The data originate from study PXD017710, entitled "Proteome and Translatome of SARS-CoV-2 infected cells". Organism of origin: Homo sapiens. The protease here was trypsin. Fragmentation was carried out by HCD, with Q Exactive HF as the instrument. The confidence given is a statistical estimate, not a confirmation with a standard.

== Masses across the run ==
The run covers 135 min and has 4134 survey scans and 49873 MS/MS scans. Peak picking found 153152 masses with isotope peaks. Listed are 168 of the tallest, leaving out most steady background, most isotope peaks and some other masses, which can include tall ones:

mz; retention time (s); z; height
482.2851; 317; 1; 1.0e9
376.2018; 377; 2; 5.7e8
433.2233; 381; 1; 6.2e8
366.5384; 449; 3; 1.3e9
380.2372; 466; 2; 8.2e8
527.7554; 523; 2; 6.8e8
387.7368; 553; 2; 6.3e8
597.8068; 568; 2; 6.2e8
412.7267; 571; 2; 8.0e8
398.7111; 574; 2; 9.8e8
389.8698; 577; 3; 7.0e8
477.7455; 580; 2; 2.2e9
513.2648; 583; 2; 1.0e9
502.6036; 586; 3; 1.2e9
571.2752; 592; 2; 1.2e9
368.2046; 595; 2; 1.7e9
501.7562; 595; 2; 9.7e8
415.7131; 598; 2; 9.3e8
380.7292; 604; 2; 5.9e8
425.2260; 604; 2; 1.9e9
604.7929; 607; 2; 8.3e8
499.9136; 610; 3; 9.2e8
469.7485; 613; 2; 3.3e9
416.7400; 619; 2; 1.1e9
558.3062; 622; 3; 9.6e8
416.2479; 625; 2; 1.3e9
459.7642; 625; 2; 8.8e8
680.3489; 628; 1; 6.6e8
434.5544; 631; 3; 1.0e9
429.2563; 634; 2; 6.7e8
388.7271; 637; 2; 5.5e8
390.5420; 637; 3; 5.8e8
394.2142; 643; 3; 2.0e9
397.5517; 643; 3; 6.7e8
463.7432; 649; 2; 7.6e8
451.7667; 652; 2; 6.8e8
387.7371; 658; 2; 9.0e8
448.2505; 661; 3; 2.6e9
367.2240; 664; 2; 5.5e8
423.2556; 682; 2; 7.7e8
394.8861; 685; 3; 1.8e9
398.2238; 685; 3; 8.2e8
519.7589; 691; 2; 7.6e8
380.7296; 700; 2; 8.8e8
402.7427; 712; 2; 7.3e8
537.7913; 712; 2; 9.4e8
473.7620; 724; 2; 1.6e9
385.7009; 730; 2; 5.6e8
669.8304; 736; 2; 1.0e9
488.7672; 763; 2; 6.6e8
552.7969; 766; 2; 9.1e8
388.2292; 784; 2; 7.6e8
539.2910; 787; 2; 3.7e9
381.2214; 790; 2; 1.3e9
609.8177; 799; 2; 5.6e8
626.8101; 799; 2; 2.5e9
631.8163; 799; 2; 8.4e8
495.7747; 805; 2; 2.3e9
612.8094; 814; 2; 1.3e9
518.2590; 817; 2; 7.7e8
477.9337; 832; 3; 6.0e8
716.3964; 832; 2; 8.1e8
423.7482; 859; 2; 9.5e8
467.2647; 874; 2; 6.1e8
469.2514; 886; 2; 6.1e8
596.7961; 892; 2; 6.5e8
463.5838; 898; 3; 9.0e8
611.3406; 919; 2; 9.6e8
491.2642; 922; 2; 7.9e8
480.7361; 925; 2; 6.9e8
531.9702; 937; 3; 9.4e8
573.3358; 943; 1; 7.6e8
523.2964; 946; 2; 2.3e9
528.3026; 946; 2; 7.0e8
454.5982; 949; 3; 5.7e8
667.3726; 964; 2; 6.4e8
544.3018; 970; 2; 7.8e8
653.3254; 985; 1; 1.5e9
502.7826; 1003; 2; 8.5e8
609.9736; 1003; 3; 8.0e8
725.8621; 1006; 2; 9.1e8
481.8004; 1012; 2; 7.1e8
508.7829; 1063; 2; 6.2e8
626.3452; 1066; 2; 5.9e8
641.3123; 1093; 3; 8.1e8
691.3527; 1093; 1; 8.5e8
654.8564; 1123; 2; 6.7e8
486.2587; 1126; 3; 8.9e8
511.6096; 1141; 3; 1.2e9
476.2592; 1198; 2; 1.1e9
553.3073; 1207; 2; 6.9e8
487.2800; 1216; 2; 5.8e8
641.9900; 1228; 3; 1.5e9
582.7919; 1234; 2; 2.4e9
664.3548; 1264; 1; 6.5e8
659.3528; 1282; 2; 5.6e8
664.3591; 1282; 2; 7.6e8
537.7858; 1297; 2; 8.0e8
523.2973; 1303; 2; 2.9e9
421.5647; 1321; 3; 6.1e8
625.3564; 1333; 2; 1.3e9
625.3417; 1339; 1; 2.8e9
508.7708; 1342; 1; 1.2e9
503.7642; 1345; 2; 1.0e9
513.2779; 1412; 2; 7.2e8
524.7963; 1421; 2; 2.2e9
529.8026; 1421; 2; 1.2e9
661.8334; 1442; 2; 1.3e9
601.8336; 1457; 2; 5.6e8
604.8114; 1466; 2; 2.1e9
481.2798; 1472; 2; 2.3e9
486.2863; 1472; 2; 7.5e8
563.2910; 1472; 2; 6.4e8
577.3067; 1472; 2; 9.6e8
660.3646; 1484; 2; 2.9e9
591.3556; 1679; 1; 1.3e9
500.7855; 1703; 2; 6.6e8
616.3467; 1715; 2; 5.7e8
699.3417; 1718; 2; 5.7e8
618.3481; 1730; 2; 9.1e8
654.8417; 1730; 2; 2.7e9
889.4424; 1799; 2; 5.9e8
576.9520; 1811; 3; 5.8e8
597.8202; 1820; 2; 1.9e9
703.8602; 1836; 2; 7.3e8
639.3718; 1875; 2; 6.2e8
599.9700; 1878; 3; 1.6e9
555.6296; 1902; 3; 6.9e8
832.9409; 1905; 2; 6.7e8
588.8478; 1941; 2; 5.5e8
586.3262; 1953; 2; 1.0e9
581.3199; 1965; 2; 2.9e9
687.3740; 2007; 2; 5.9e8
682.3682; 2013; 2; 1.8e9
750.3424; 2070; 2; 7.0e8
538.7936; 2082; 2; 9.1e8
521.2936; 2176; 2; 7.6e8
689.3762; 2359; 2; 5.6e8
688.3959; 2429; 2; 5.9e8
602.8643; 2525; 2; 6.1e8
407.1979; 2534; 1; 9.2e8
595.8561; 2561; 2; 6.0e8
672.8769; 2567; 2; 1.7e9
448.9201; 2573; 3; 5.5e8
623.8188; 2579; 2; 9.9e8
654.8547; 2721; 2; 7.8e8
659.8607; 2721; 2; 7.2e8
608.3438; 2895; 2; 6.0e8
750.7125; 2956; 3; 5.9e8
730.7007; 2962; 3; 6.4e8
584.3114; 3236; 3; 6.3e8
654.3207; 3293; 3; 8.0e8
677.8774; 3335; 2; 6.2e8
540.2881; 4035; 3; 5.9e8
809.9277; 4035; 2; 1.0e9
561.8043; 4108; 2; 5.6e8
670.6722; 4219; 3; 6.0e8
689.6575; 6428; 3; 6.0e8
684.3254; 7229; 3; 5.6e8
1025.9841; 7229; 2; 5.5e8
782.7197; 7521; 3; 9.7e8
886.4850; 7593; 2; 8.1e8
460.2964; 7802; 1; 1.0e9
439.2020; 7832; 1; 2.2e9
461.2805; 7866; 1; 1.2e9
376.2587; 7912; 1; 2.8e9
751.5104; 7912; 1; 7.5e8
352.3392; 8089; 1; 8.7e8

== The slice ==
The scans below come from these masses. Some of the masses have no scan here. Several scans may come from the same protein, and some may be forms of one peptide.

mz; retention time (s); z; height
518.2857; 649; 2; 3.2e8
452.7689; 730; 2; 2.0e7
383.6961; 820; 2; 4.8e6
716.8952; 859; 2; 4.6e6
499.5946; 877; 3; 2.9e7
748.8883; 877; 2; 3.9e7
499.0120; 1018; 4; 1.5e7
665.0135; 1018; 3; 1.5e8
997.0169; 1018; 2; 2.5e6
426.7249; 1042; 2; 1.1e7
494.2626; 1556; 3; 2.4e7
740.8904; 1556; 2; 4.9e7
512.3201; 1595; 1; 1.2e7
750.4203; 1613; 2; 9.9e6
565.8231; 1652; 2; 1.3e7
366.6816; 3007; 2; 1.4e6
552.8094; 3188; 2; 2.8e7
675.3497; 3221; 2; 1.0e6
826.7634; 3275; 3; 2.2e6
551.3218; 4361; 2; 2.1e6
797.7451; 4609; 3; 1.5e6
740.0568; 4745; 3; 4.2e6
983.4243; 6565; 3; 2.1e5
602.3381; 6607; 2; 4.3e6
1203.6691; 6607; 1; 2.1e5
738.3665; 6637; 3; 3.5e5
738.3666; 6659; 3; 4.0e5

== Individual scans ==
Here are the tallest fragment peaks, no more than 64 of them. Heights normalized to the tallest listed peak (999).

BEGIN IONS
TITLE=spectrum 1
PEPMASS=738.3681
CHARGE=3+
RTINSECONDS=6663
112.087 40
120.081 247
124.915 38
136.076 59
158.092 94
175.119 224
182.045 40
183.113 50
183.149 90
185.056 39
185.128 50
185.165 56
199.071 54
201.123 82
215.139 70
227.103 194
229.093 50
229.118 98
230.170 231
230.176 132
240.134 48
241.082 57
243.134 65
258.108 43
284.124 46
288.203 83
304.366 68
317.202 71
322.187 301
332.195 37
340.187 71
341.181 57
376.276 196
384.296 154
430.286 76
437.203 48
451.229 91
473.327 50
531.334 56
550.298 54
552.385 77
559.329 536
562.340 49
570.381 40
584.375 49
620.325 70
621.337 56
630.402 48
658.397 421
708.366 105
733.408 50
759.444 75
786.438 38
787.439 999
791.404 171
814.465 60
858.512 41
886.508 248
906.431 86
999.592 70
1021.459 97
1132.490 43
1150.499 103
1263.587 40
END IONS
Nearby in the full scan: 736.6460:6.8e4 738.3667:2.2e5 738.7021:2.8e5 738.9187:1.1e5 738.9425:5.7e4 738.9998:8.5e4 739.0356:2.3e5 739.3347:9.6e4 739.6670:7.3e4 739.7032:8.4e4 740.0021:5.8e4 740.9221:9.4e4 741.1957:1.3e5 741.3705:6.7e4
Candidate: [+229.1629]-SLEVEVLEDDM[+15.9949]SAVEFR (confidence 99%)
From: BOS complex subunit NOMO1 (NOMO1, Q15155)
Ion assignments:
mz,ion
175.119,y1
322.187,y2
451.229,y3
550.298,y4
621.337,y5
708.366,y6
317.202,b1
430.286,b2
559.329,b3
658.397,b4
787.439,b5
886.508,b6
999.592,b7
158.092,y1-NH3
791.404,y7-CH4SO
906.431,y8-CH4SO
1021.459,y9-CH4SO
1150.499,y10-CH4SO
1263.587,y11-CH4SO
531.334,a3
630.402,a4
759.444,a5
858.512,a6
201.123,internal EV-CO
215.139,internal LE-CO
229.118,internal EV
243.134,internal LE
112.087,imm R-NH3
120.081,imm F
230.170,whole tag

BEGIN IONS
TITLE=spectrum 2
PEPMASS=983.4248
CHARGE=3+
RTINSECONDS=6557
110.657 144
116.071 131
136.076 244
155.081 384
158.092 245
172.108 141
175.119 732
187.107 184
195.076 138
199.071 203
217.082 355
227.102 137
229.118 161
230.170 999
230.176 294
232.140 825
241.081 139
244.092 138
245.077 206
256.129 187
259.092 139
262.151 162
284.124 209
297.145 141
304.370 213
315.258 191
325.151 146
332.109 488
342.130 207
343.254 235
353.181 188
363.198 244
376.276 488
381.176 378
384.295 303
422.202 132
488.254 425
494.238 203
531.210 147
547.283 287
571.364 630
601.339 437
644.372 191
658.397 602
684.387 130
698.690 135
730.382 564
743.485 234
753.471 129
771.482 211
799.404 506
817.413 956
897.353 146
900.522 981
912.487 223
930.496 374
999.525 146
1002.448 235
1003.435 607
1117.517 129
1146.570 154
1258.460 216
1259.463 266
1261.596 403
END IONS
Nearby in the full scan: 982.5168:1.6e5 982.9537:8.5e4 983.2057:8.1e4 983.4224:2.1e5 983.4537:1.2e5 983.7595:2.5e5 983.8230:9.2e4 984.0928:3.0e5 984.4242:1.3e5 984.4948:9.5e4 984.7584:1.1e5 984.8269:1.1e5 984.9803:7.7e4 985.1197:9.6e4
Candidate: [+229.1629]-EELESISEDVQAMSNC[+57.0215]C[+57.0215]QDMTSR (confidence 99%)
From: Conserved oligomeric Golgi complex subunit 6 (COG6, Q9Y2V7)
Ion assignments:
mz,ion
175.119,y1
262.151,y2
363.198,y3
494.238,y4
897.353,y7
1258.460,y10
488.254,b2
601.339,b3
730.382,b4
817.413,b5
930.496,b6
1146.570,b8
1261.596,b9
158.092,y1-NH3
799.404,b5-H2O
912.487,b6-H2O
999.525,b7-H2O
332.109,internal SED
230.170,whole tag
1259.463,y10 iso1

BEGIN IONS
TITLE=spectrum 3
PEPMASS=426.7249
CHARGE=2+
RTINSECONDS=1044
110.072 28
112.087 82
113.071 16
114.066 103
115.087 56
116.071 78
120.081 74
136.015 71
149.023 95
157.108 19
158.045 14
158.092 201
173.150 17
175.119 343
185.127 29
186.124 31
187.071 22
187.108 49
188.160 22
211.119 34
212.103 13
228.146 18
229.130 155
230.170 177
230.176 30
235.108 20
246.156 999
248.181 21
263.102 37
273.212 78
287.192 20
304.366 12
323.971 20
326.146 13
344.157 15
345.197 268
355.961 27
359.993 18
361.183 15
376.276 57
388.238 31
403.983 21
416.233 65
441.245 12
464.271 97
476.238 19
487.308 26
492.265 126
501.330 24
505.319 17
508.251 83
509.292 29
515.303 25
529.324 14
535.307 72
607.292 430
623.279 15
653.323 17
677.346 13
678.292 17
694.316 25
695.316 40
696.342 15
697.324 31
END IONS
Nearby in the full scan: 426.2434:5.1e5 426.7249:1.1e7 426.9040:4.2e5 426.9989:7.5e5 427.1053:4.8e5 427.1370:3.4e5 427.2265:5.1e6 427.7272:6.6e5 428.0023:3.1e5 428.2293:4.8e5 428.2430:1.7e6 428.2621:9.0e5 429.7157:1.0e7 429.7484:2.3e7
Candidate: not identified

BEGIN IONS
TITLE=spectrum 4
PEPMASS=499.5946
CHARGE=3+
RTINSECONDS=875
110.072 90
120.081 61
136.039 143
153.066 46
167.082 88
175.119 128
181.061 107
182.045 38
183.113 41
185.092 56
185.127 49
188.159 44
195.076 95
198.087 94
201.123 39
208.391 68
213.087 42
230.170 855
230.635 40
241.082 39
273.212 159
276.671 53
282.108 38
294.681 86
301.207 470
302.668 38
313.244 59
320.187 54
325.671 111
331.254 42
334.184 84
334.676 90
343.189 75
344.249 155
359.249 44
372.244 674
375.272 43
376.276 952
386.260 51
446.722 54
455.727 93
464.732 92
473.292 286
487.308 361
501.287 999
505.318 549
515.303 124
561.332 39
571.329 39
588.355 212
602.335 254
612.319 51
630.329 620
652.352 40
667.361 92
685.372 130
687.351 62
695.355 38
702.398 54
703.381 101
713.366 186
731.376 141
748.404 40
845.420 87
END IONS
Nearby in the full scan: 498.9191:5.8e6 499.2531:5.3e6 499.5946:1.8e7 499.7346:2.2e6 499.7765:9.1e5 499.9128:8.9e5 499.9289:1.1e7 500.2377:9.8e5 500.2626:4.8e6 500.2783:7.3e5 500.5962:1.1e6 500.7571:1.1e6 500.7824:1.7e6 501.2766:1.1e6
Candidate: [+229.1629]-AAEETNM[+15.9949]EK[+229.1629] (confidence 99%)
From: LIM domain and actin-binding protein 1 (LIMA1, Q9UHB6)
Ion assignments:
mz,ion
376.276,y1
505.318,y2
652.352,y3
301.207,b1
372.244,b2
501.287,b3
630.329,b4
731.376,b5
845.420,b6
359.249,y1-NH3
487.308,y2-H2O
588.355,y3-CH4SO
702.398,y4-CH4SO
612.319,b4-H2O
713.366,b5-H2O
273.212,a1
344.249,a2
473.292,a3
602.335,a4
703.381,a5
230.170,whole tag

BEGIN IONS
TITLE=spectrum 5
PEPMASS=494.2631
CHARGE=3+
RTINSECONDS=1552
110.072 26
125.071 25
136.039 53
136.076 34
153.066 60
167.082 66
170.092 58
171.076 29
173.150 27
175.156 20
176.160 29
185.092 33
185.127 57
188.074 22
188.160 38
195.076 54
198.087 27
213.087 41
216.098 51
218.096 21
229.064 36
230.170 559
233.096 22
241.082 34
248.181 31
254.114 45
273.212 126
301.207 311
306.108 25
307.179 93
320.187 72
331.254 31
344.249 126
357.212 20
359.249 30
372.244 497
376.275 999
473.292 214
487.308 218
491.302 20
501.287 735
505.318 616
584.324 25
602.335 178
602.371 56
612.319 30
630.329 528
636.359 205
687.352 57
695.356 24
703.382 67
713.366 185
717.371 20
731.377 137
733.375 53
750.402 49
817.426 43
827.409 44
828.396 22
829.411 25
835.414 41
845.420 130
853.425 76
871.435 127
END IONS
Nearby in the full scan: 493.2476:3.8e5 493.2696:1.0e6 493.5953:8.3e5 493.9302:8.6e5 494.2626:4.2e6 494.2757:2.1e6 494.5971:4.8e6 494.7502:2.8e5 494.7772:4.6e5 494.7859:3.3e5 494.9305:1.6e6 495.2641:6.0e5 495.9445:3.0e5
Compared with scan 4, this peptide measures about 15.99 Da lighter. The peaks in common include that scan's b1, b2, b3, b4, b5, b6, y1 and y2. Moved by the same mass: that scan's y3 to 636.359.
Candidate: [+229.1629]-AAEETNMEK[+229.1629] (confidence 99%)
From: LIM domain and actin-binding protein 1 (LIMA1, Q9UHB6)
Ion assignments:
mz,ion
376.275,y1
505.318,y2
636.359,y3
750.402,y4
301.207,b1
372.244,b2
501.287,b3
630.329,b4
731.377,b5
845.420,b6
359.249,y1-NH3
487.308,y2-H2O
733.375,y4-NH3
612.319,b4-H2O
713.366,b5-H2O
827.409,b6-H2O
828.396,b6-NH3
273.212,a1
344.249,a2
473.292,a3
602.335,a4
703.382,a5
817.426,a6
198.087,internal TN-H2O
216.098,internal TN
230.170,whole tag

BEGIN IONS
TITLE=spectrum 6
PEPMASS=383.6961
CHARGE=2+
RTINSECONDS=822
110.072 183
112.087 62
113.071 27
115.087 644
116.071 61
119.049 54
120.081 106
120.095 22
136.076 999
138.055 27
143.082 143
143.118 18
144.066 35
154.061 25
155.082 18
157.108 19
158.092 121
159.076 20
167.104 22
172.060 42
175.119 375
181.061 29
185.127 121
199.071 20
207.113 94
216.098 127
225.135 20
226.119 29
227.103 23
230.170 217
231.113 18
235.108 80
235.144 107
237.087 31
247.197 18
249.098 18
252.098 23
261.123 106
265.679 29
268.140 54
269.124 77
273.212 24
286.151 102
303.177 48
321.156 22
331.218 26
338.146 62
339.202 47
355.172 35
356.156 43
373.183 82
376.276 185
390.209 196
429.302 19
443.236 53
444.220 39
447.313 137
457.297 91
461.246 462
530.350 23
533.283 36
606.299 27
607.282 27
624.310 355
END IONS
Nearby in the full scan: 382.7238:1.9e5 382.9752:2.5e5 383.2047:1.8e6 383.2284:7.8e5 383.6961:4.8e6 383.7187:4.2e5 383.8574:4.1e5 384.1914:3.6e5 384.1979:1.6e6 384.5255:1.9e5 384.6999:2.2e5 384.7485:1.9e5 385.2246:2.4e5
Candidate: no confident match

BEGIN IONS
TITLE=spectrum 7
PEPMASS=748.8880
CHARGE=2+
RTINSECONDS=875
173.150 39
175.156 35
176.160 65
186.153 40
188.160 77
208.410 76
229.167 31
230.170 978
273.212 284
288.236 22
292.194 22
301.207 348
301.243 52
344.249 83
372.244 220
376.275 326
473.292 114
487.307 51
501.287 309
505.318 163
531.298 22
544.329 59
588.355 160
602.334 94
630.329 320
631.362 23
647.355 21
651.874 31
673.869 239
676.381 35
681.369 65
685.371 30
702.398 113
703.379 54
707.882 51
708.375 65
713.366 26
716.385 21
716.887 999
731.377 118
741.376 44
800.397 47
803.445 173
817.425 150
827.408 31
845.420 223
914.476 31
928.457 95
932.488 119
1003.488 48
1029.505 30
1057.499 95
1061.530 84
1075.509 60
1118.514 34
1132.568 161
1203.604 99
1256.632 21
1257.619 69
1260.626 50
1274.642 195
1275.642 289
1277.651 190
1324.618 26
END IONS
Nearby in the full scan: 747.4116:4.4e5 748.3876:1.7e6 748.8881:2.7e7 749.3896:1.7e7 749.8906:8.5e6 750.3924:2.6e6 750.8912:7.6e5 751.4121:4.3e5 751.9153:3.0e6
The same neutral mass as scan 4, at another charge and at about the same time. Recurring here: that scan's b1, b2, b3, b4, b5, b6, y1 and y2.
Candidate: [+229.1629]-AAEETNM[+15.9949]EK[+229.1629] (confidence 99%)
From: LIM domain and actin-binding protein 1 (LIMA1, Q9UHB6)
Ion assignments:
mz,ion
376.275,y1
505.318,y2
301.207,b1
372.244,b2
501.287,b3
630.329,b4
731.377,b5
845.420,b6
487.307,y2-H2O
588.355,y3-CH4SO
702.398,y4-CH4SO
803.445,y5-CH4SO
932.488,y6-CH4SO
1061.530,y7-CH4SO
1132.568,y8-CH4SO
713.366,b5-H2O
827.408,b6-H2O
928.457,b7-CH4SO
1057.499,b8-CH4SO
273.212,a1
344.249,a2
473.292,a3
602.334,a4
703.379,a5
817.425,a6
716.887,p-CH4SO²⁺
230.170,whole tag

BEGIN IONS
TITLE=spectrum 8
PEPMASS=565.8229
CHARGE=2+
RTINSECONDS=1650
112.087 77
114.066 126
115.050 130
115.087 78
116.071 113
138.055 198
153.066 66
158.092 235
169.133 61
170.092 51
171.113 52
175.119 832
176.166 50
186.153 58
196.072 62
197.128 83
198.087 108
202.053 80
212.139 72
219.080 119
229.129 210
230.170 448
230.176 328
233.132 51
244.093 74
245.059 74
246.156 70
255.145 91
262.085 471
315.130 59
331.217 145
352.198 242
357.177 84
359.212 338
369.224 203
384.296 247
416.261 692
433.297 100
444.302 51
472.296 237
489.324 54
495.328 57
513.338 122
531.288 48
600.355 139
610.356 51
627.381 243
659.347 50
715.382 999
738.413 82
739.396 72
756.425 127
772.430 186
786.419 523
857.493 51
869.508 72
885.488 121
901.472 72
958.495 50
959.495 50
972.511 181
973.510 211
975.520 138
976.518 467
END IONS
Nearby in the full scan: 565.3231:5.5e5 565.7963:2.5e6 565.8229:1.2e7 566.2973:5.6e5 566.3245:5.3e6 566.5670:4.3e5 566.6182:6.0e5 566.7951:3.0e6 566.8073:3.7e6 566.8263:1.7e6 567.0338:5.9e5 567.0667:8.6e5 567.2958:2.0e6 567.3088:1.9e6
Candidate: [+229.1629]-EIQDAVAR (confidence 99%)
From: Antigen peptide transporter 2 (TAP2, Q03519)
Ion assignments:
mz,ion
175.119,y1
246.156,y2
416.261,y4
531.288,y5
659.347,y6
772.430,y7
359.212,b1
472.296,b2
600.355,b3
715.382,b4
786.419,b5
885.488,b6
158.092,y1-NH3
229.129,y2-NH3
331.217,a1
444.302,a2
857.493,a6
171.113,internal AV
244.093,internal QD
315.130,internal QDA
357.177,internal IQD
112.087,imm R-NH3
230.170,whole tag

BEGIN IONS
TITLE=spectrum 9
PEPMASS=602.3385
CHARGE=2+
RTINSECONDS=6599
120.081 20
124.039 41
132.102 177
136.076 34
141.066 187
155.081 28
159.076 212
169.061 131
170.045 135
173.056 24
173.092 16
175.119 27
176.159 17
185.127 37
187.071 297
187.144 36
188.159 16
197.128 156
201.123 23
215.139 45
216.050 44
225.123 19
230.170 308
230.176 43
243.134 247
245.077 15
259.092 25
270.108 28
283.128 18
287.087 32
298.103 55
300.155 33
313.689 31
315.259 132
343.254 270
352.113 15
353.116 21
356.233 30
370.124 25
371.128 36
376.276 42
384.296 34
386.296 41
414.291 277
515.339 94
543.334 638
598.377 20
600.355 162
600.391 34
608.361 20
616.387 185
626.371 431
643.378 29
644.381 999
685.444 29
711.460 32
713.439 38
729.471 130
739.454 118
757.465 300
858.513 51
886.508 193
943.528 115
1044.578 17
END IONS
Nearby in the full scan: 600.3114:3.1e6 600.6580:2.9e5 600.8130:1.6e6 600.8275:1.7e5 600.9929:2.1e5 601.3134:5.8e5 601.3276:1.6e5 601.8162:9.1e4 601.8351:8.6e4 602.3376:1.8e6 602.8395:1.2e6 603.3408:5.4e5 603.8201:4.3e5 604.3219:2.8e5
Candidate: [+229.1629]-LAETLEGEL (confidence 99%)
From: Calcium channel flower homolog (CACFD1, Q9UGQ2)
Ion assignments:
mz,ion
132.102,y1
343.254,b1
414.291,b2
543.334,b3
644.381,b4
757.465,b5
886.508,b6
943.528,b7
243.134,y2-H2O
300.155,y3-H2O
626.371,b4-H2O
739.454,b5-H2O
315.259,a1
386.296,a2
515.339,a3
616.387,a4
729.471,a5
858.513,a6
159.076,internal EG-CO
169.061,internal EG-H2O
187.071,internal EG
187.144,internal TL-CO
197.128,internal TL-H2O
215.139,internal TL
230.170,whole tag

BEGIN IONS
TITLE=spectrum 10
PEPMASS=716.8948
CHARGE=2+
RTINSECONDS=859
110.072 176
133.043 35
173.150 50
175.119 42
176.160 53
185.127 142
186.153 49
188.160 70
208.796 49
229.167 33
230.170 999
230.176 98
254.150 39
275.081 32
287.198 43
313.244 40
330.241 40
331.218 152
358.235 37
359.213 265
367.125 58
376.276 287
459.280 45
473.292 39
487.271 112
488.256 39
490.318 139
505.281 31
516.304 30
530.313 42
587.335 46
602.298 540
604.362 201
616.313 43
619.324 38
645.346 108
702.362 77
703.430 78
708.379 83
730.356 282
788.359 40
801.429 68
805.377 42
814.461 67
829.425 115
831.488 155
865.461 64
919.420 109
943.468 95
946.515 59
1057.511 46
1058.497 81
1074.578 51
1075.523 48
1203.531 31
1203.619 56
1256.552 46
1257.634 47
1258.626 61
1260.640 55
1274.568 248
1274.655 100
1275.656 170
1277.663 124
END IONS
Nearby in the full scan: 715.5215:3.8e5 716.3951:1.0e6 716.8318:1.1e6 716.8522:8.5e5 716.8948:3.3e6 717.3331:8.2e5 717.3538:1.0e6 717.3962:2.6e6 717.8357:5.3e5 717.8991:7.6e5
Candidate: [+229.1629]-EQDQVNNK[+229.1629] (confidence 99%)
From: Antigen peptide transporter 2 (TAP2, Q03519)
Ion assignments:
mz,ion
376.276,y1
490.318,y2
604.362,y3
703.430,y4
831.488,y5
946.515,y6
1074.578,y7
359.213,b1
487.271,b2
602.298,b3
730.356,b4
829.425,b5
943.468,b6
1057.511,b7
473.292,y2-NH3
587.335,y3-NH3
814.461,y5-NH3
331.218,a1
459.280,a2
702.362,a4
801.429,a5
708.379,p-NH3²⁺
230.170,whole tag

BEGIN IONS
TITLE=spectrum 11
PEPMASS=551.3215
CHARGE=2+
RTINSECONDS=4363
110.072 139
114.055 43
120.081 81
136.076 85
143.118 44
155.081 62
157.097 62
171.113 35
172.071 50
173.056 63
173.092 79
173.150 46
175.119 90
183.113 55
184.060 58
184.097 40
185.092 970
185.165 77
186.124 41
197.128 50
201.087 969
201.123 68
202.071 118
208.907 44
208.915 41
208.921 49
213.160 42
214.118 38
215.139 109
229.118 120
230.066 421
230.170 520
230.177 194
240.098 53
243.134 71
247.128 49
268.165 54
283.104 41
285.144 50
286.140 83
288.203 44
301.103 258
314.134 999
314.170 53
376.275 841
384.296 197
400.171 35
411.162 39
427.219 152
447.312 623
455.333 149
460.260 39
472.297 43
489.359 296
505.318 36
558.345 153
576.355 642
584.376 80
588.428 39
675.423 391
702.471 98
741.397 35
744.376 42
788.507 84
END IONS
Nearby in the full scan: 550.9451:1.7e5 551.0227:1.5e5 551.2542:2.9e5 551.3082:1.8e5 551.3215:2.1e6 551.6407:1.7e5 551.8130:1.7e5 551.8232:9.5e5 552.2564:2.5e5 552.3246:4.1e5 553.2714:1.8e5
Candidate: [+42.0106]-AAELVEAK[+229.1629] (confidence 99%)
From: E3 SUMO-protein ligase PIAS4 (PIAS4, Q8N2W9)
Ion assignments:
mz,ion
376.275,y1
447.312,y2
576.355,y3
675.423,y4
788.507,y5
114.055,b1
185.092,b2
314.134,b3
427.219,b4
558.345,y3-H2O
157.097,a2
286.140,a3
173.092,internal AE-CO
185.165,internal LV-CO
201.087,internal AE
201.123,internal VE-CO
213.160,internal LV
215.139,internal EL-CO
229.118,internal VE
243.134,internal EL
314.170,internal AEL
230.170,whole tag

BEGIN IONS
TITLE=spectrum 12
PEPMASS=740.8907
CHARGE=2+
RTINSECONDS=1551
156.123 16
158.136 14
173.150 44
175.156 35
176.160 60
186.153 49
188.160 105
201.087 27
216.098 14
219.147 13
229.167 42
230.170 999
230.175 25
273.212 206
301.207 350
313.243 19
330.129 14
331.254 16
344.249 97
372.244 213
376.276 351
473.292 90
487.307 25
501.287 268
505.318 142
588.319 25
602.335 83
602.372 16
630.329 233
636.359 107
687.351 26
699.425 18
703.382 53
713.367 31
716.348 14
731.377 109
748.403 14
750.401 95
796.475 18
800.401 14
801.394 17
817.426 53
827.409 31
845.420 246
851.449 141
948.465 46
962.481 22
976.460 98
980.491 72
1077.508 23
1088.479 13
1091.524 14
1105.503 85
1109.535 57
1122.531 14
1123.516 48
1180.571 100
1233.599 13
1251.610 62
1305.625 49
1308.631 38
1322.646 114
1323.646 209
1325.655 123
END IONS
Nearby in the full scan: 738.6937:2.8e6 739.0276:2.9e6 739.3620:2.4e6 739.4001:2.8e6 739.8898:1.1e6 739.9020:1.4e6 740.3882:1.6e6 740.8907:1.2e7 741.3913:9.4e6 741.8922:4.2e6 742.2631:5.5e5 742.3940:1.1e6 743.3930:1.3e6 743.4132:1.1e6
The same neutral mass as scan 5, in a different charge state and at about the same time. The peaks in common include that scan's b3, b4, b5, b6, y1, y2, y3 and y4.
Candidate: [+229.1629]-AAEETNMEK[+229.1629] (confidence 99%)
From: LIM domain and actin-binding protein 1 (LIMA1, Q9UHB6)
Ion assignments:
mz,ion
376.276,y1
505.318,y2
636.359,y3
750.401,y4
851.449,y5
980.491,y6
1109.535,y7
1180.571,y8
301.207,b1
372.244,b2
501.287,b3
630.329,b4
731.377,b5
845.420,b6
976.460,b7
1105.503,b8
487.307,y2-H2O
962.481,y6-H2O
1091.524,y7-H2O
713.367,b5-H2O
827.409,b6-H2O
1088.479,b8-NH3
273.212,a1
344.249,a2
473.292,a3
602.335,a4
703.382,a5
817.426,a6
948.465,a7
1077.508,a8
201.087,internal AE
216.098,internal TN
330.129,internal AEE
230.170,whole tag

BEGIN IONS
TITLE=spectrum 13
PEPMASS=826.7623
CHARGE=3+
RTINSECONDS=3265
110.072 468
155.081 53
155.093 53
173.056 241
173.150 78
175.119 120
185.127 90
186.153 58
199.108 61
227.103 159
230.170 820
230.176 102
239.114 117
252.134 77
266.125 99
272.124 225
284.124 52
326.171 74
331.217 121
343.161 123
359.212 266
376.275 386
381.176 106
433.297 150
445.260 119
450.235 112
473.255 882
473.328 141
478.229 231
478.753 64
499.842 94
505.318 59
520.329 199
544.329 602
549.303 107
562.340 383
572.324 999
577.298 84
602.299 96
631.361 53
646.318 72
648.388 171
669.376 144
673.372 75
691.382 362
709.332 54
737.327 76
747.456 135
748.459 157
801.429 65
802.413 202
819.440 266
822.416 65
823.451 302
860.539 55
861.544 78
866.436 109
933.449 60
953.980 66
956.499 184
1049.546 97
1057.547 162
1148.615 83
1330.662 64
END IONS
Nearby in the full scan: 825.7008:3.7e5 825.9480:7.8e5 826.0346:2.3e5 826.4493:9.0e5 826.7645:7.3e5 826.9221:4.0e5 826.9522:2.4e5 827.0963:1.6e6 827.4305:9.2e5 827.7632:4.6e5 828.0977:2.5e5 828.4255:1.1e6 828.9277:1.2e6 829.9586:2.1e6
Candidate: [+229.1629]-ENVPPGPEVC[+57.0215]ITHQEGEK[+229.1629] (confidence 99%)
From: LIM domain and actin-binding protein 1 (LIMA1, Q9UHB6)
Ion assignments:
mz,ion
376.275,y1
505.318,y2
562.340,y3
691.382,y4
819.440,y5
956.499,y6
478.753,y6²⁺
1057.547,y7
1330.662,y9
953.980,y15²⁺
359.212,b1
473.255,b2
572.324,b3
669.376,b4
823.451,b6
1049.546,b8
1148.615,b9
673.372,y4-H2O
801.429,y5-H2O
802.413,y5-NH3
331.217,a1
445.260,a2
544.329,a3
155.081,internal PG
199.108,internal PE-CO
227.103,internal PE
239.114,internal TH
252.134,internal PPG
266.125,internal HQ
284.124,internal GPE
326.171,internal PEV
381.176,internal PGPE
478.229,internal PPGPE
577.298,internal PPGPEV
110.072,imm H
230.170,whole tag

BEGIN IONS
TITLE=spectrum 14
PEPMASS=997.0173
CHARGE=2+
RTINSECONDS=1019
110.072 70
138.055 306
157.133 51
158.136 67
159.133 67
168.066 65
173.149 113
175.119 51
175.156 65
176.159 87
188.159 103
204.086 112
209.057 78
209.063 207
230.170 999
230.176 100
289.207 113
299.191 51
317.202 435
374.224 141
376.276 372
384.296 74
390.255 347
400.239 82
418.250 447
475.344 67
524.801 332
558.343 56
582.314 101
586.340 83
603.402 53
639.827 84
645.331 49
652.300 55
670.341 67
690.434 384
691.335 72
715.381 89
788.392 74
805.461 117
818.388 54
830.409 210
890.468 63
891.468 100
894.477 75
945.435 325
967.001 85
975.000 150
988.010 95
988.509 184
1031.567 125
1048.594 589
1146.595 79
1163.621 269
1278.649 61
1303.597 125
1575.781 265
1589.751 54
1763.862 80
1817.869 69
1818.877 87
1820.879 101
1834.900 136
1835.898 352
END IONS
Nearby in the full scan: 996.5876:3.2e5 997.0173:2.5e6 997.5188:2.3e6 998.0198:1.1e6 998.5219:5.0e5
Candidate: [+229.1629]-STPAEDDSRDSQVK[+229.1629] (confidence 99%)
From: LIM domain and actin-binding protein 1 (LIMA1, Q9UHB6)
Ion assignments:
mz,ion
376.276,y1
475.344,y2
603.402,y3
690.434,y4
805.461,y5
1048.594,y7
524.801,y7²⁺
1163.621,y8
582.314,y8²⁺
1278.649,y9
639.827,y9²⁺
1575.781,y12
788.392,y12²⁺
317.202,b1
418.250,b2
586.340,b4
715.381,b5
830.409,b6
945.435,b7
1303.597,b10
652.300,b10²⁺
1031.567,y7-NH3
1146.595,y8-NH3
400.239,b2-H2O
289.207,a1
390.255,a2
558.343,a4
988.010,p-H2O²⁺
988.509,p-NH3²⁺
230.170,whole tag

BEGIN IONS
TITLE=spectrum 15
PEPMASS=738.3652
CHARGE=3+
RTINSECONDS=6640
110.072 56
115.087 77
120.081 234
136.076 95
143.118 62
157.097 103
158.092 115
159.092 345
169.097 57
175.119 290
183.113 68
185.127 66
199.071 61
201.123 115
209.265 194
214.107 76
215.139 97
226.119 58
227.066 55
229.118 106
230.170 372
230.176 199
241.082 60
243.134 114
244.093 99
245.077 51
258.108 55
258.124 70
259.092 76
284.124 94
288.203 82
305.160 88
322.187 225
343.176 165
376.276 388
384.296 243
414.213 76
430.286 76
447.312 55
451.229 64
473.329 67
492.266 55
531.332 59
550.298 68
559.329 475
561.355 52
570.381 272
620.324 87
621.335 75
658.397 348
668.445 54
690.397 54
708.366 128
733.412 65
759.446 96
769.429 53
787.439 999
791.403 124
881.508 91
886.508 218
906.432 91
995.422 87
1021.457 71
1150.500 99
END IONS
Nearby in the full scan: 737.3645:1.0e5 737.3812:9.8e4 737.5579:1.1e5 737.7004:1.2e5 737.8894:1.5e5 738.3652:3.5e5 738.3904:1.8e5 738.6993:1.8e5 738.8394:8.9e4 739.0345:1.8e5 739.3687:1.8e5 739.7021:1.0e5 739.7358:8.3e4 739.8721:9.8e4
Same precursor as scan 1 and at about the same time. The peaks in common include scan 1's b5, b6, y1, y2, y3, y4, y5 and y6.
Candidate: [+229.1629]-SLEVEVLEDDM[+15.9949]SAVEFR (confidence 99%)
From: BOS complex subunit NOMO1 (NOMO1, Q15155)
Ion assignments:
mz,ion
175.119,y1
322.187,y2
451.229,y3
226.119,y3²⁺
550.298,y4
621.335,y5
708.366,y6
430.286,b2
559.329,b3
658.397,b4
787.439,b5
886.508,b6
158.092,y1-NH3
305.160,y2-NH3
791.403,y7-CH4SO
906.432,y8-CH4SO
1021.457,y9-CH4SO
1150.500,y10-CH4SO
769.429,b5-H2O
531.332,a3
759.446,a5
201.123,internal EV-CO
215.139,internal LE-CO
227.066,internal ED-H2O
229.118,internal EV
243.134,internal LE
245.077,internal ED
120.081,imm F
230.170,whole tag

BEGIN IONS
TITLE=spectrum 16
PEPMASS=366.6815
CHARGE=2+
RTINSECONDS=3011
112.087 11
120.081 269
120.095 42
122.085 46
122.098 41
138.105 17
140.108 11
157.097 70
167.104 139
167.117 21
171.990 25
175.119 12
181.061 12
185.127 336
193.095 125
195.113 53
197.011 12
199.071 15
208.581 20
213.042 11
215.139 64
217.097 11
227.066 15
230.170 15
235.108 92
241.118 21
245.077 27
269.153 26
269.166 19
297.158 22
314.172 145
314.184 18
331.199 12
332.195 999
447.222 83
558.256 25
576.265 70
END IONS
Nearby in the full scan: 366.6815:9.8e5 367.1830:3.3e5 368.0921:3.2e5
Candidate: no reliable match

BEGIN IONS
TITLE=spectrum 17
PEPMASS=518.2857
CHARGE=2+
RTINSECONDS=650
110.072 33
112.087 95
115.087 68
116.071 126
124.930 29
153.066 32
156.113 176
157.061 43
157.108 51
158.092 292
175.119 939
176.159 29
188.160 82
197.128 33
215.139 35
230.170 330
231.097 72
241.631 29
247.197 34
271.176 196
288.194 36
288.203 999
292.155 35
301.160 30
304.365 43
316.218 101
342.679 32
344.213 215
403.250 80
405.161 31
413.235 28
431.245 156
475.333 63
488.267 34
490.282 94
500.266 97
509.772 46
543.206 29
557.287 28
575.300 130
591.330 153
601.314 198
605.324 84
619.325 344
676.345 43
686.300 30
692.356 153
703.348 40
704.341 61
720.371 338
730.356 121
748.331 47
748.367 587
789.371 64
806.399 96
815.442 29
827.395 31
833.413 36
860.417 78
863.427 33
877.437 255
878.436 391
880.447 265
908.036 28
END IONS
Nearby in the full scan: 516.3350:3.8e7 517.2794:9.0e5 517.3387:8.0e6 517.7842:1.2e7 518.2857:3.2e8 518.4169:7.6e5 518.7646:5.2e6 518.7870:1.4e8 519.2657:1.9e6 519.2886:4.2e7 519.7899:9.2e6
Candidate: [+229.1629]-NSSTEIR (confidence 95%)
From: LIM domain and actin-binding protein 1 (LIMA1, Q9UHB6)
Ion assignments:
mz,ion
175.119,y1
288.203,y2
605.324,y5
692.356,y6
344.213,b1
431.245,b2
619.325,b4
748.367,b5
157.108,y1-H2O
158.092,y1-NH3
271.176,y2-NH3
413.235,b2-H2O
500.266,b3-H2O
601.314,b4-H2O
730.356,b5-H2O
316.218,a1
403.250,a2
490.282,a3
591.330,a4
720.371,a5
509.772,p-NH3²⁺
231.097,internal TE
405.161,internal SSTE
112.087,imm R-NH3
230.170,whole tag

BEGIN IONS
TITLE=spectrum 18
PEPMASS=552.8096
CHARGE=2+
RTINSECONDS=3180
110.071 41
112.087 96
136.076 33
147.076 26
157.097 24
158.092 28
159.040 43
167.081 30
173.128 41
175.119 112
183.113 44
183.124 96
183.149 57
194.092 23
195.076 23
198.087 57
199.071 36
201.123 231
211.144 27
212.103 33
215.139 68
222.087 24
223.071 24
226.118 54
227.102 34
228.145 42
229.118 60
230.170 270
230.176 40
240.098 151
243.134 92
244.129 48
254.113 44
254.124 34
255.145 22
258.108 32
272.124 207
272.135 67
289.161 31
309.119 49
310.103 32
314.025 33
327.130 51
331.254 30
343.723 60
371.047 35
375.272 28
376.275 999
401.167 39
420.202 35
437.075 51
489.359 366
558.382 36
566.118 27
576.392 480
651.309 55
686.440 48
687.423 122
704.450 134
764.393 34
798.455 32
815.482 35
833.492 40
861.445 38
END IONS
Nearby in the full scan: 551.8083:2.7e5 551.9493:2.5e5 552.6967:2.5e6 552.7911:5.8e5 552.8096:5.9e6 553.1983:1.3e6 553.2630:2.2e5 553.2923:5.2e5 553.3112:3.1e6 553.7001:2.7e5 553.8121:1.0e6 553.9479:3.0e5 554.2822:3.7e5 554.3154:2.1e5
Candidate: no peptide assigned

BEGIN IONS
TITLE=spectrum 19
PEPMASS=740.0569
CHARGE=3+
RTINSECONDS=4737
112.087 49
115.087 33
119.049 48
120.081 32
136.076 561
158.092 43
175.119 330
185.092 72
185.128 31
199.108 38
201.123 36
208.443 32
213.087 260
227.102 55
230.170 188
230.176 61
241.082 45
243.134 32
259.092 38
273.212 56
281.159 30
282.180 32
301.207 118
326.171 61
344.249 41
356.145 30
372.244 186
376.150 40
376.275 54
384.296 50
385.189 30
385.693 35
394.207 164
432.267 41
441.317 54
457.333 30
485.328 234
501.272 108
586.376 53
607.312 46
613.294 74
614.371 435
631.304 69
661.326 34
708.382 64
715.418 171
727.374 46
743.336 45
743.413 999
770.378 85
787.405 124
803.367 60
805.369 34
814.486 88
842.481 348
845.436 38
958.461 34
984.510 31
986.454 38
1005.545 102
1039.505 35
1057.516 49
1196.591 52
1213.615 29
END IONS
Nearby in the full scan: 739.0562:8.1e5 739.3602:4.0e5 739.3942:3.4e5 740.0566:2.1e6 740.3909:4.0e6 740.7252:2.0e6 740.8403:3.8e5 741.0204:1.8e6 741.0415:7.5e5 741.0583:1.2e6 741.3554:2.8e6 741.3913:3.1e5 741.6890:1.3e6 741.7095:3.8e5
Candidate: [+229.1629]-AALEEVYPDLTPEETRR (confidence 99%)
From: 5'-3' exoribonuclease 2 (XRN2, Q9H0D6)
Ion assignments:
mz,ion
175.119,y1
432.267,y3
281.159,y4²⁺
787.405,y6
394.207,y6²⁺
501.272,y8²⁺
1213.615,y10
607.312,y10²⁺
301.207,b1
372.244,b2
485.328,b3
614.371,b4
743.413,b5
842.481,b6
1005.545,b7
158.092,y1-NH3
770.378,y6-NH3
385.693,y6-NH3²⁺
984.510,y8-NH3
1196.591,y10-NH3
273.212,a1
344.249,a2
457.333,a3
586.376,a4
715.418,a5
814.486,a6
185.092,internal PD-CO
185.128,internal AL
199.108,internal TP
213.087,internal PD
227.102,internal PE
241.082,internal EE-H2O
243.134,internal LE
259.092,internal EE
326.171,internal PDL
356.145,internal PEE
376.150,internal YPD
613.294,internal PEETR
112.087,imm R-NH3
136.076,imm Y
230.170,whole tag

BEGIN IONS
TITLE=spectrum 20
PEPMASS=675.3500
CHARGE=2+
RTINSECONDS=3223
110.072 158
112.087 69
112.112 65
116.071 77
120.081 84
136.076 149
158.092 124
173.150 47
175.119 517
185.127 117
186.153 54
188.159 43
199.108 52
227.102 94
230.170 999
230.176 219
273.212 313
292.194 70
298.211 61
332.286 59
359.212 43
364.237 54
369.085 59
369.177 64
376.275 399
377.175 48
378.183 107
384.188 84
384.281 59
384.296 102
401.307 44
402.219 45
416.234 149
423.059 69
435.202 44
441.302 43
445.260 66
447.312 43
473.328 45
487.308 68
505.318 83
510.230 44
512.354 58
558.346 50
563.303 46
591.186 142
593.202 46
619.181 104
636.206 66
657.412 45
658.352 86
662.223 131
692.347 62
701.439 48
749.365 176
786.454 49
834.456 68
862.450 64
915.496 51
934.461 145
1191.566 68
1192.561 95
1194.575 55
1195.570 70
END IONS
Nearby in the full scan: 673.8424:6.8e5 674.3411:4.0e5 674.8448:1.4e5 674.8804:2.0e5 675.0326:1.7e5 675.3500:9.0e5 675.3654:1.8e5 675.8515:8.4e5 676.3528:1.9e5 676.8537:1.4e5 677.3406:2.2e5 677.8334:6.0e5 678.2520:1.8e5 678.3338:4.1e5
Candidate: [+229.1629]-SQLVEEMER (confidence 90%)
From: ATPase family AAA domain-containing protein 2B (ATAD2B, Q9ULI0)
Ion assignments:
mz,ion
175.119,y1
435.202,y3
445.260,b2
558.346,b3
657.412,b4
786.454,b5
915.496,b6
158.092,y1-NH3
112.087,imm R-NH3
230.170,whole tag

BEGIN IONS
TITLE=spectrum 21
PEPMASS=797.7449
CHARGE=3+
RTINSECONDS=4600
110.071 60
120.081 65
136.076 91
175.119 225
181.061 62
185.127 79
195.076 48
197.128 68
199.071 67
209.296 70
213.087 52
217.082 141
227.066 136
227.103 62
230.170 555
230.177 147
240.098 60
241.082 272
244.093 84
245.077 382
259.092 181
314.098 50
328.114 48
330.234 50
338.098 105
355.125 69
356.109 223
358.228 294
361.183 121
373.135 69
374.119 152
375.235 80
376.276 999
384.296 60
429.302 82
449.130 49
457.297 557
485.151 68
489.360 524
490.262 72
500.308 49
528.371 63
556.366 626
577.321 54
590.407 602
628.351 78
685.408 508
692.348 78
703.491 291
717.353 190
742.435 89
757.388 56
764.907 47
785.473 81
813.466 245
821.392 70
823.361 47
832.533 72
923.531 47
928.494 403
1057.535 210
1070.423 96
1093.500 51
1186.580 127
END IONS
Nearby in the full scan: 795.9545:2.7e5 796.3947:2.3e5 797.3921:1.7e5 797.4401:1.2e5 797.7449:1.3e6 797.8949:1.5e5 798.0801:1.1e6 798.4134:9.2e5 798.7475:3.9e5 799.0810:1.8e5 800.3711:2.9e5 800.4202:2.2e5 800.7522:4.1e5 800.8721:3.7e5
Candidate: [+229.1629]-QVVEQDEEEDEELTLK[+229.1629] (confidence 99%)
From: Presenilin-1 (PSEN1, P49768)
Ion assignments:
mz,ion
376.276,y1
489.360,y2
590.407,y3
703.491,y4
832.533,y5
358.228,b1
457.297,b2
556.366,b3
685.408,b4
813.466,b5
928.494,b6
1057.535,b7
1186.580,b8
330.234,a1
429.302,a2
528.371,a3
785.473,a5
217.082,internal DE-CO
227.066,internal DE-H2O
241.082,internal EE-H2O
244.093,internal QD
245.077,internal DE
259.092,internal EE
355.125,internal EQD-H2O
356.109,internal DEE-H2O
373.135,internal EQD
374.119,internal DEE
230.170,whole tag

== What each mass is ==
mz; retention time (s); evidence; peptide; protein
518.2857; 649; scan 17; [+229.1629]-NSSTEIR; LIMA1
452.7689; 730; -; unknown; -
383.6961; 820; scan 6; unknown; -
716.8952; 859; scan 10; [+229.1629]-EQDQVNNK[+229.1629]; TAP2
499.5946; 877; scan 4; [+229.1629]-AAEETNM[+15.9949]EK[+229.1629]; LIMA1
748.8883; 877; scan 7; [+229.1629]-AAEETNM[+15.9949]EK[+229.1629]; LIMA1
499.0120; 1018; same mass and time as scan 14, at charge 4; [+229.1629]-STPAEDDSRDSQVK[+229.1629]; LIMA1
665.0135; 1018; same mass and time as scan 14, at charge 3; [+229.1629]-STPAEDDSRDSQVK[+229.1629]; LIMA1
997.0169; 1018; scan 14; [+229.1629]-STPAEDDSRDSQVK[+229.1629]; LIMA1
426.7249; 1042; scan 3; unknown; -
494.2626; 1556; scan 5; [+229.1629]-AAEETNMEK[+229.1629]; LIMA1
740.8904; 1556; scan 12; [+229.1629]-AAEETNMEK[+229.1629]; LIMA1
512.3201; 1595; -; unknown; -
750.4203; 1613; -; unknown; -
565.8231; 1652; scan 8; [+229.1629]-EIQDAVAR; TAP2
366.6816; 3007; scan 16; unknown; -
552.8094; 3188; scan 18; unknown; -
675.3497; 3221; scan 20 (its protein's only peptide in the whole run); [+229.1629]-SQLVEEMER; ATAD2B (rests on one peptide)
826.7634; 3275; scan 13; [+229.1629]-ENVPPGPEVC[+57.0215]ITHQEGEK[+229.1629]; LIMA1
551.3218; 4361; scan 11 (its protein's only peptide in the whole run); [+42.0106]-AAELVEAK[+229.1629]; PIAS4 (rests on one peptide)
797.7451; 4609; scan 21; [+229.1629]-QVVEQDEEEDEELTLK[+229.1629]; PSEN1
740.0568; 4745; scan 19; [+229.1629]-AALEEVYPDLTPEETRR; XRN2
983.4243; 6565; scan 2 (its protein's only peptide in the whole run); [+229.1629]-EELESISEDVQAMSNC[+57.0215]C[+57.0215]QDMTSR; COG6 (rests on one peptide)
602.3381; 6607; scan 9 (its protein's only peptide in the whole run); [+229.1629]-LAETLEGEL; CACFD1 (rests on one peptide)
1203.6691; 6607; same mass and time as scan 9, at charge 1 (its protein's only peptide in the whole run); [+229.1629]-LAETLEGEL; CACFD1 (rests on one peptide)
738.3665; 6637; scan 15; [+229.1629]-SLEVEVLEDDM[+15.9949]SAVEFR; NOMO1
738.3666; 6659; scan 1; [+229.1629]-SLEVEVLEDDM[+15.9949]SAVEFR; NOMO1

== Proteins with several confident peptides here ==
- Scans 4, 5, 7, 12, 13, 14 and 17: 4 peptides of LIM domain and actin-binding protein 1 (LIMA1, Q9UHB6). These scans cover residues 44-52, 92-98, 307-324 and 336-349 of its 759 residues.
- Scans 8 and 10: 2 peptides of Antigen peptide transporter 2 (TAP2, Q03519). These scans cover residues 128-135 and 320-327 of its 686 residues.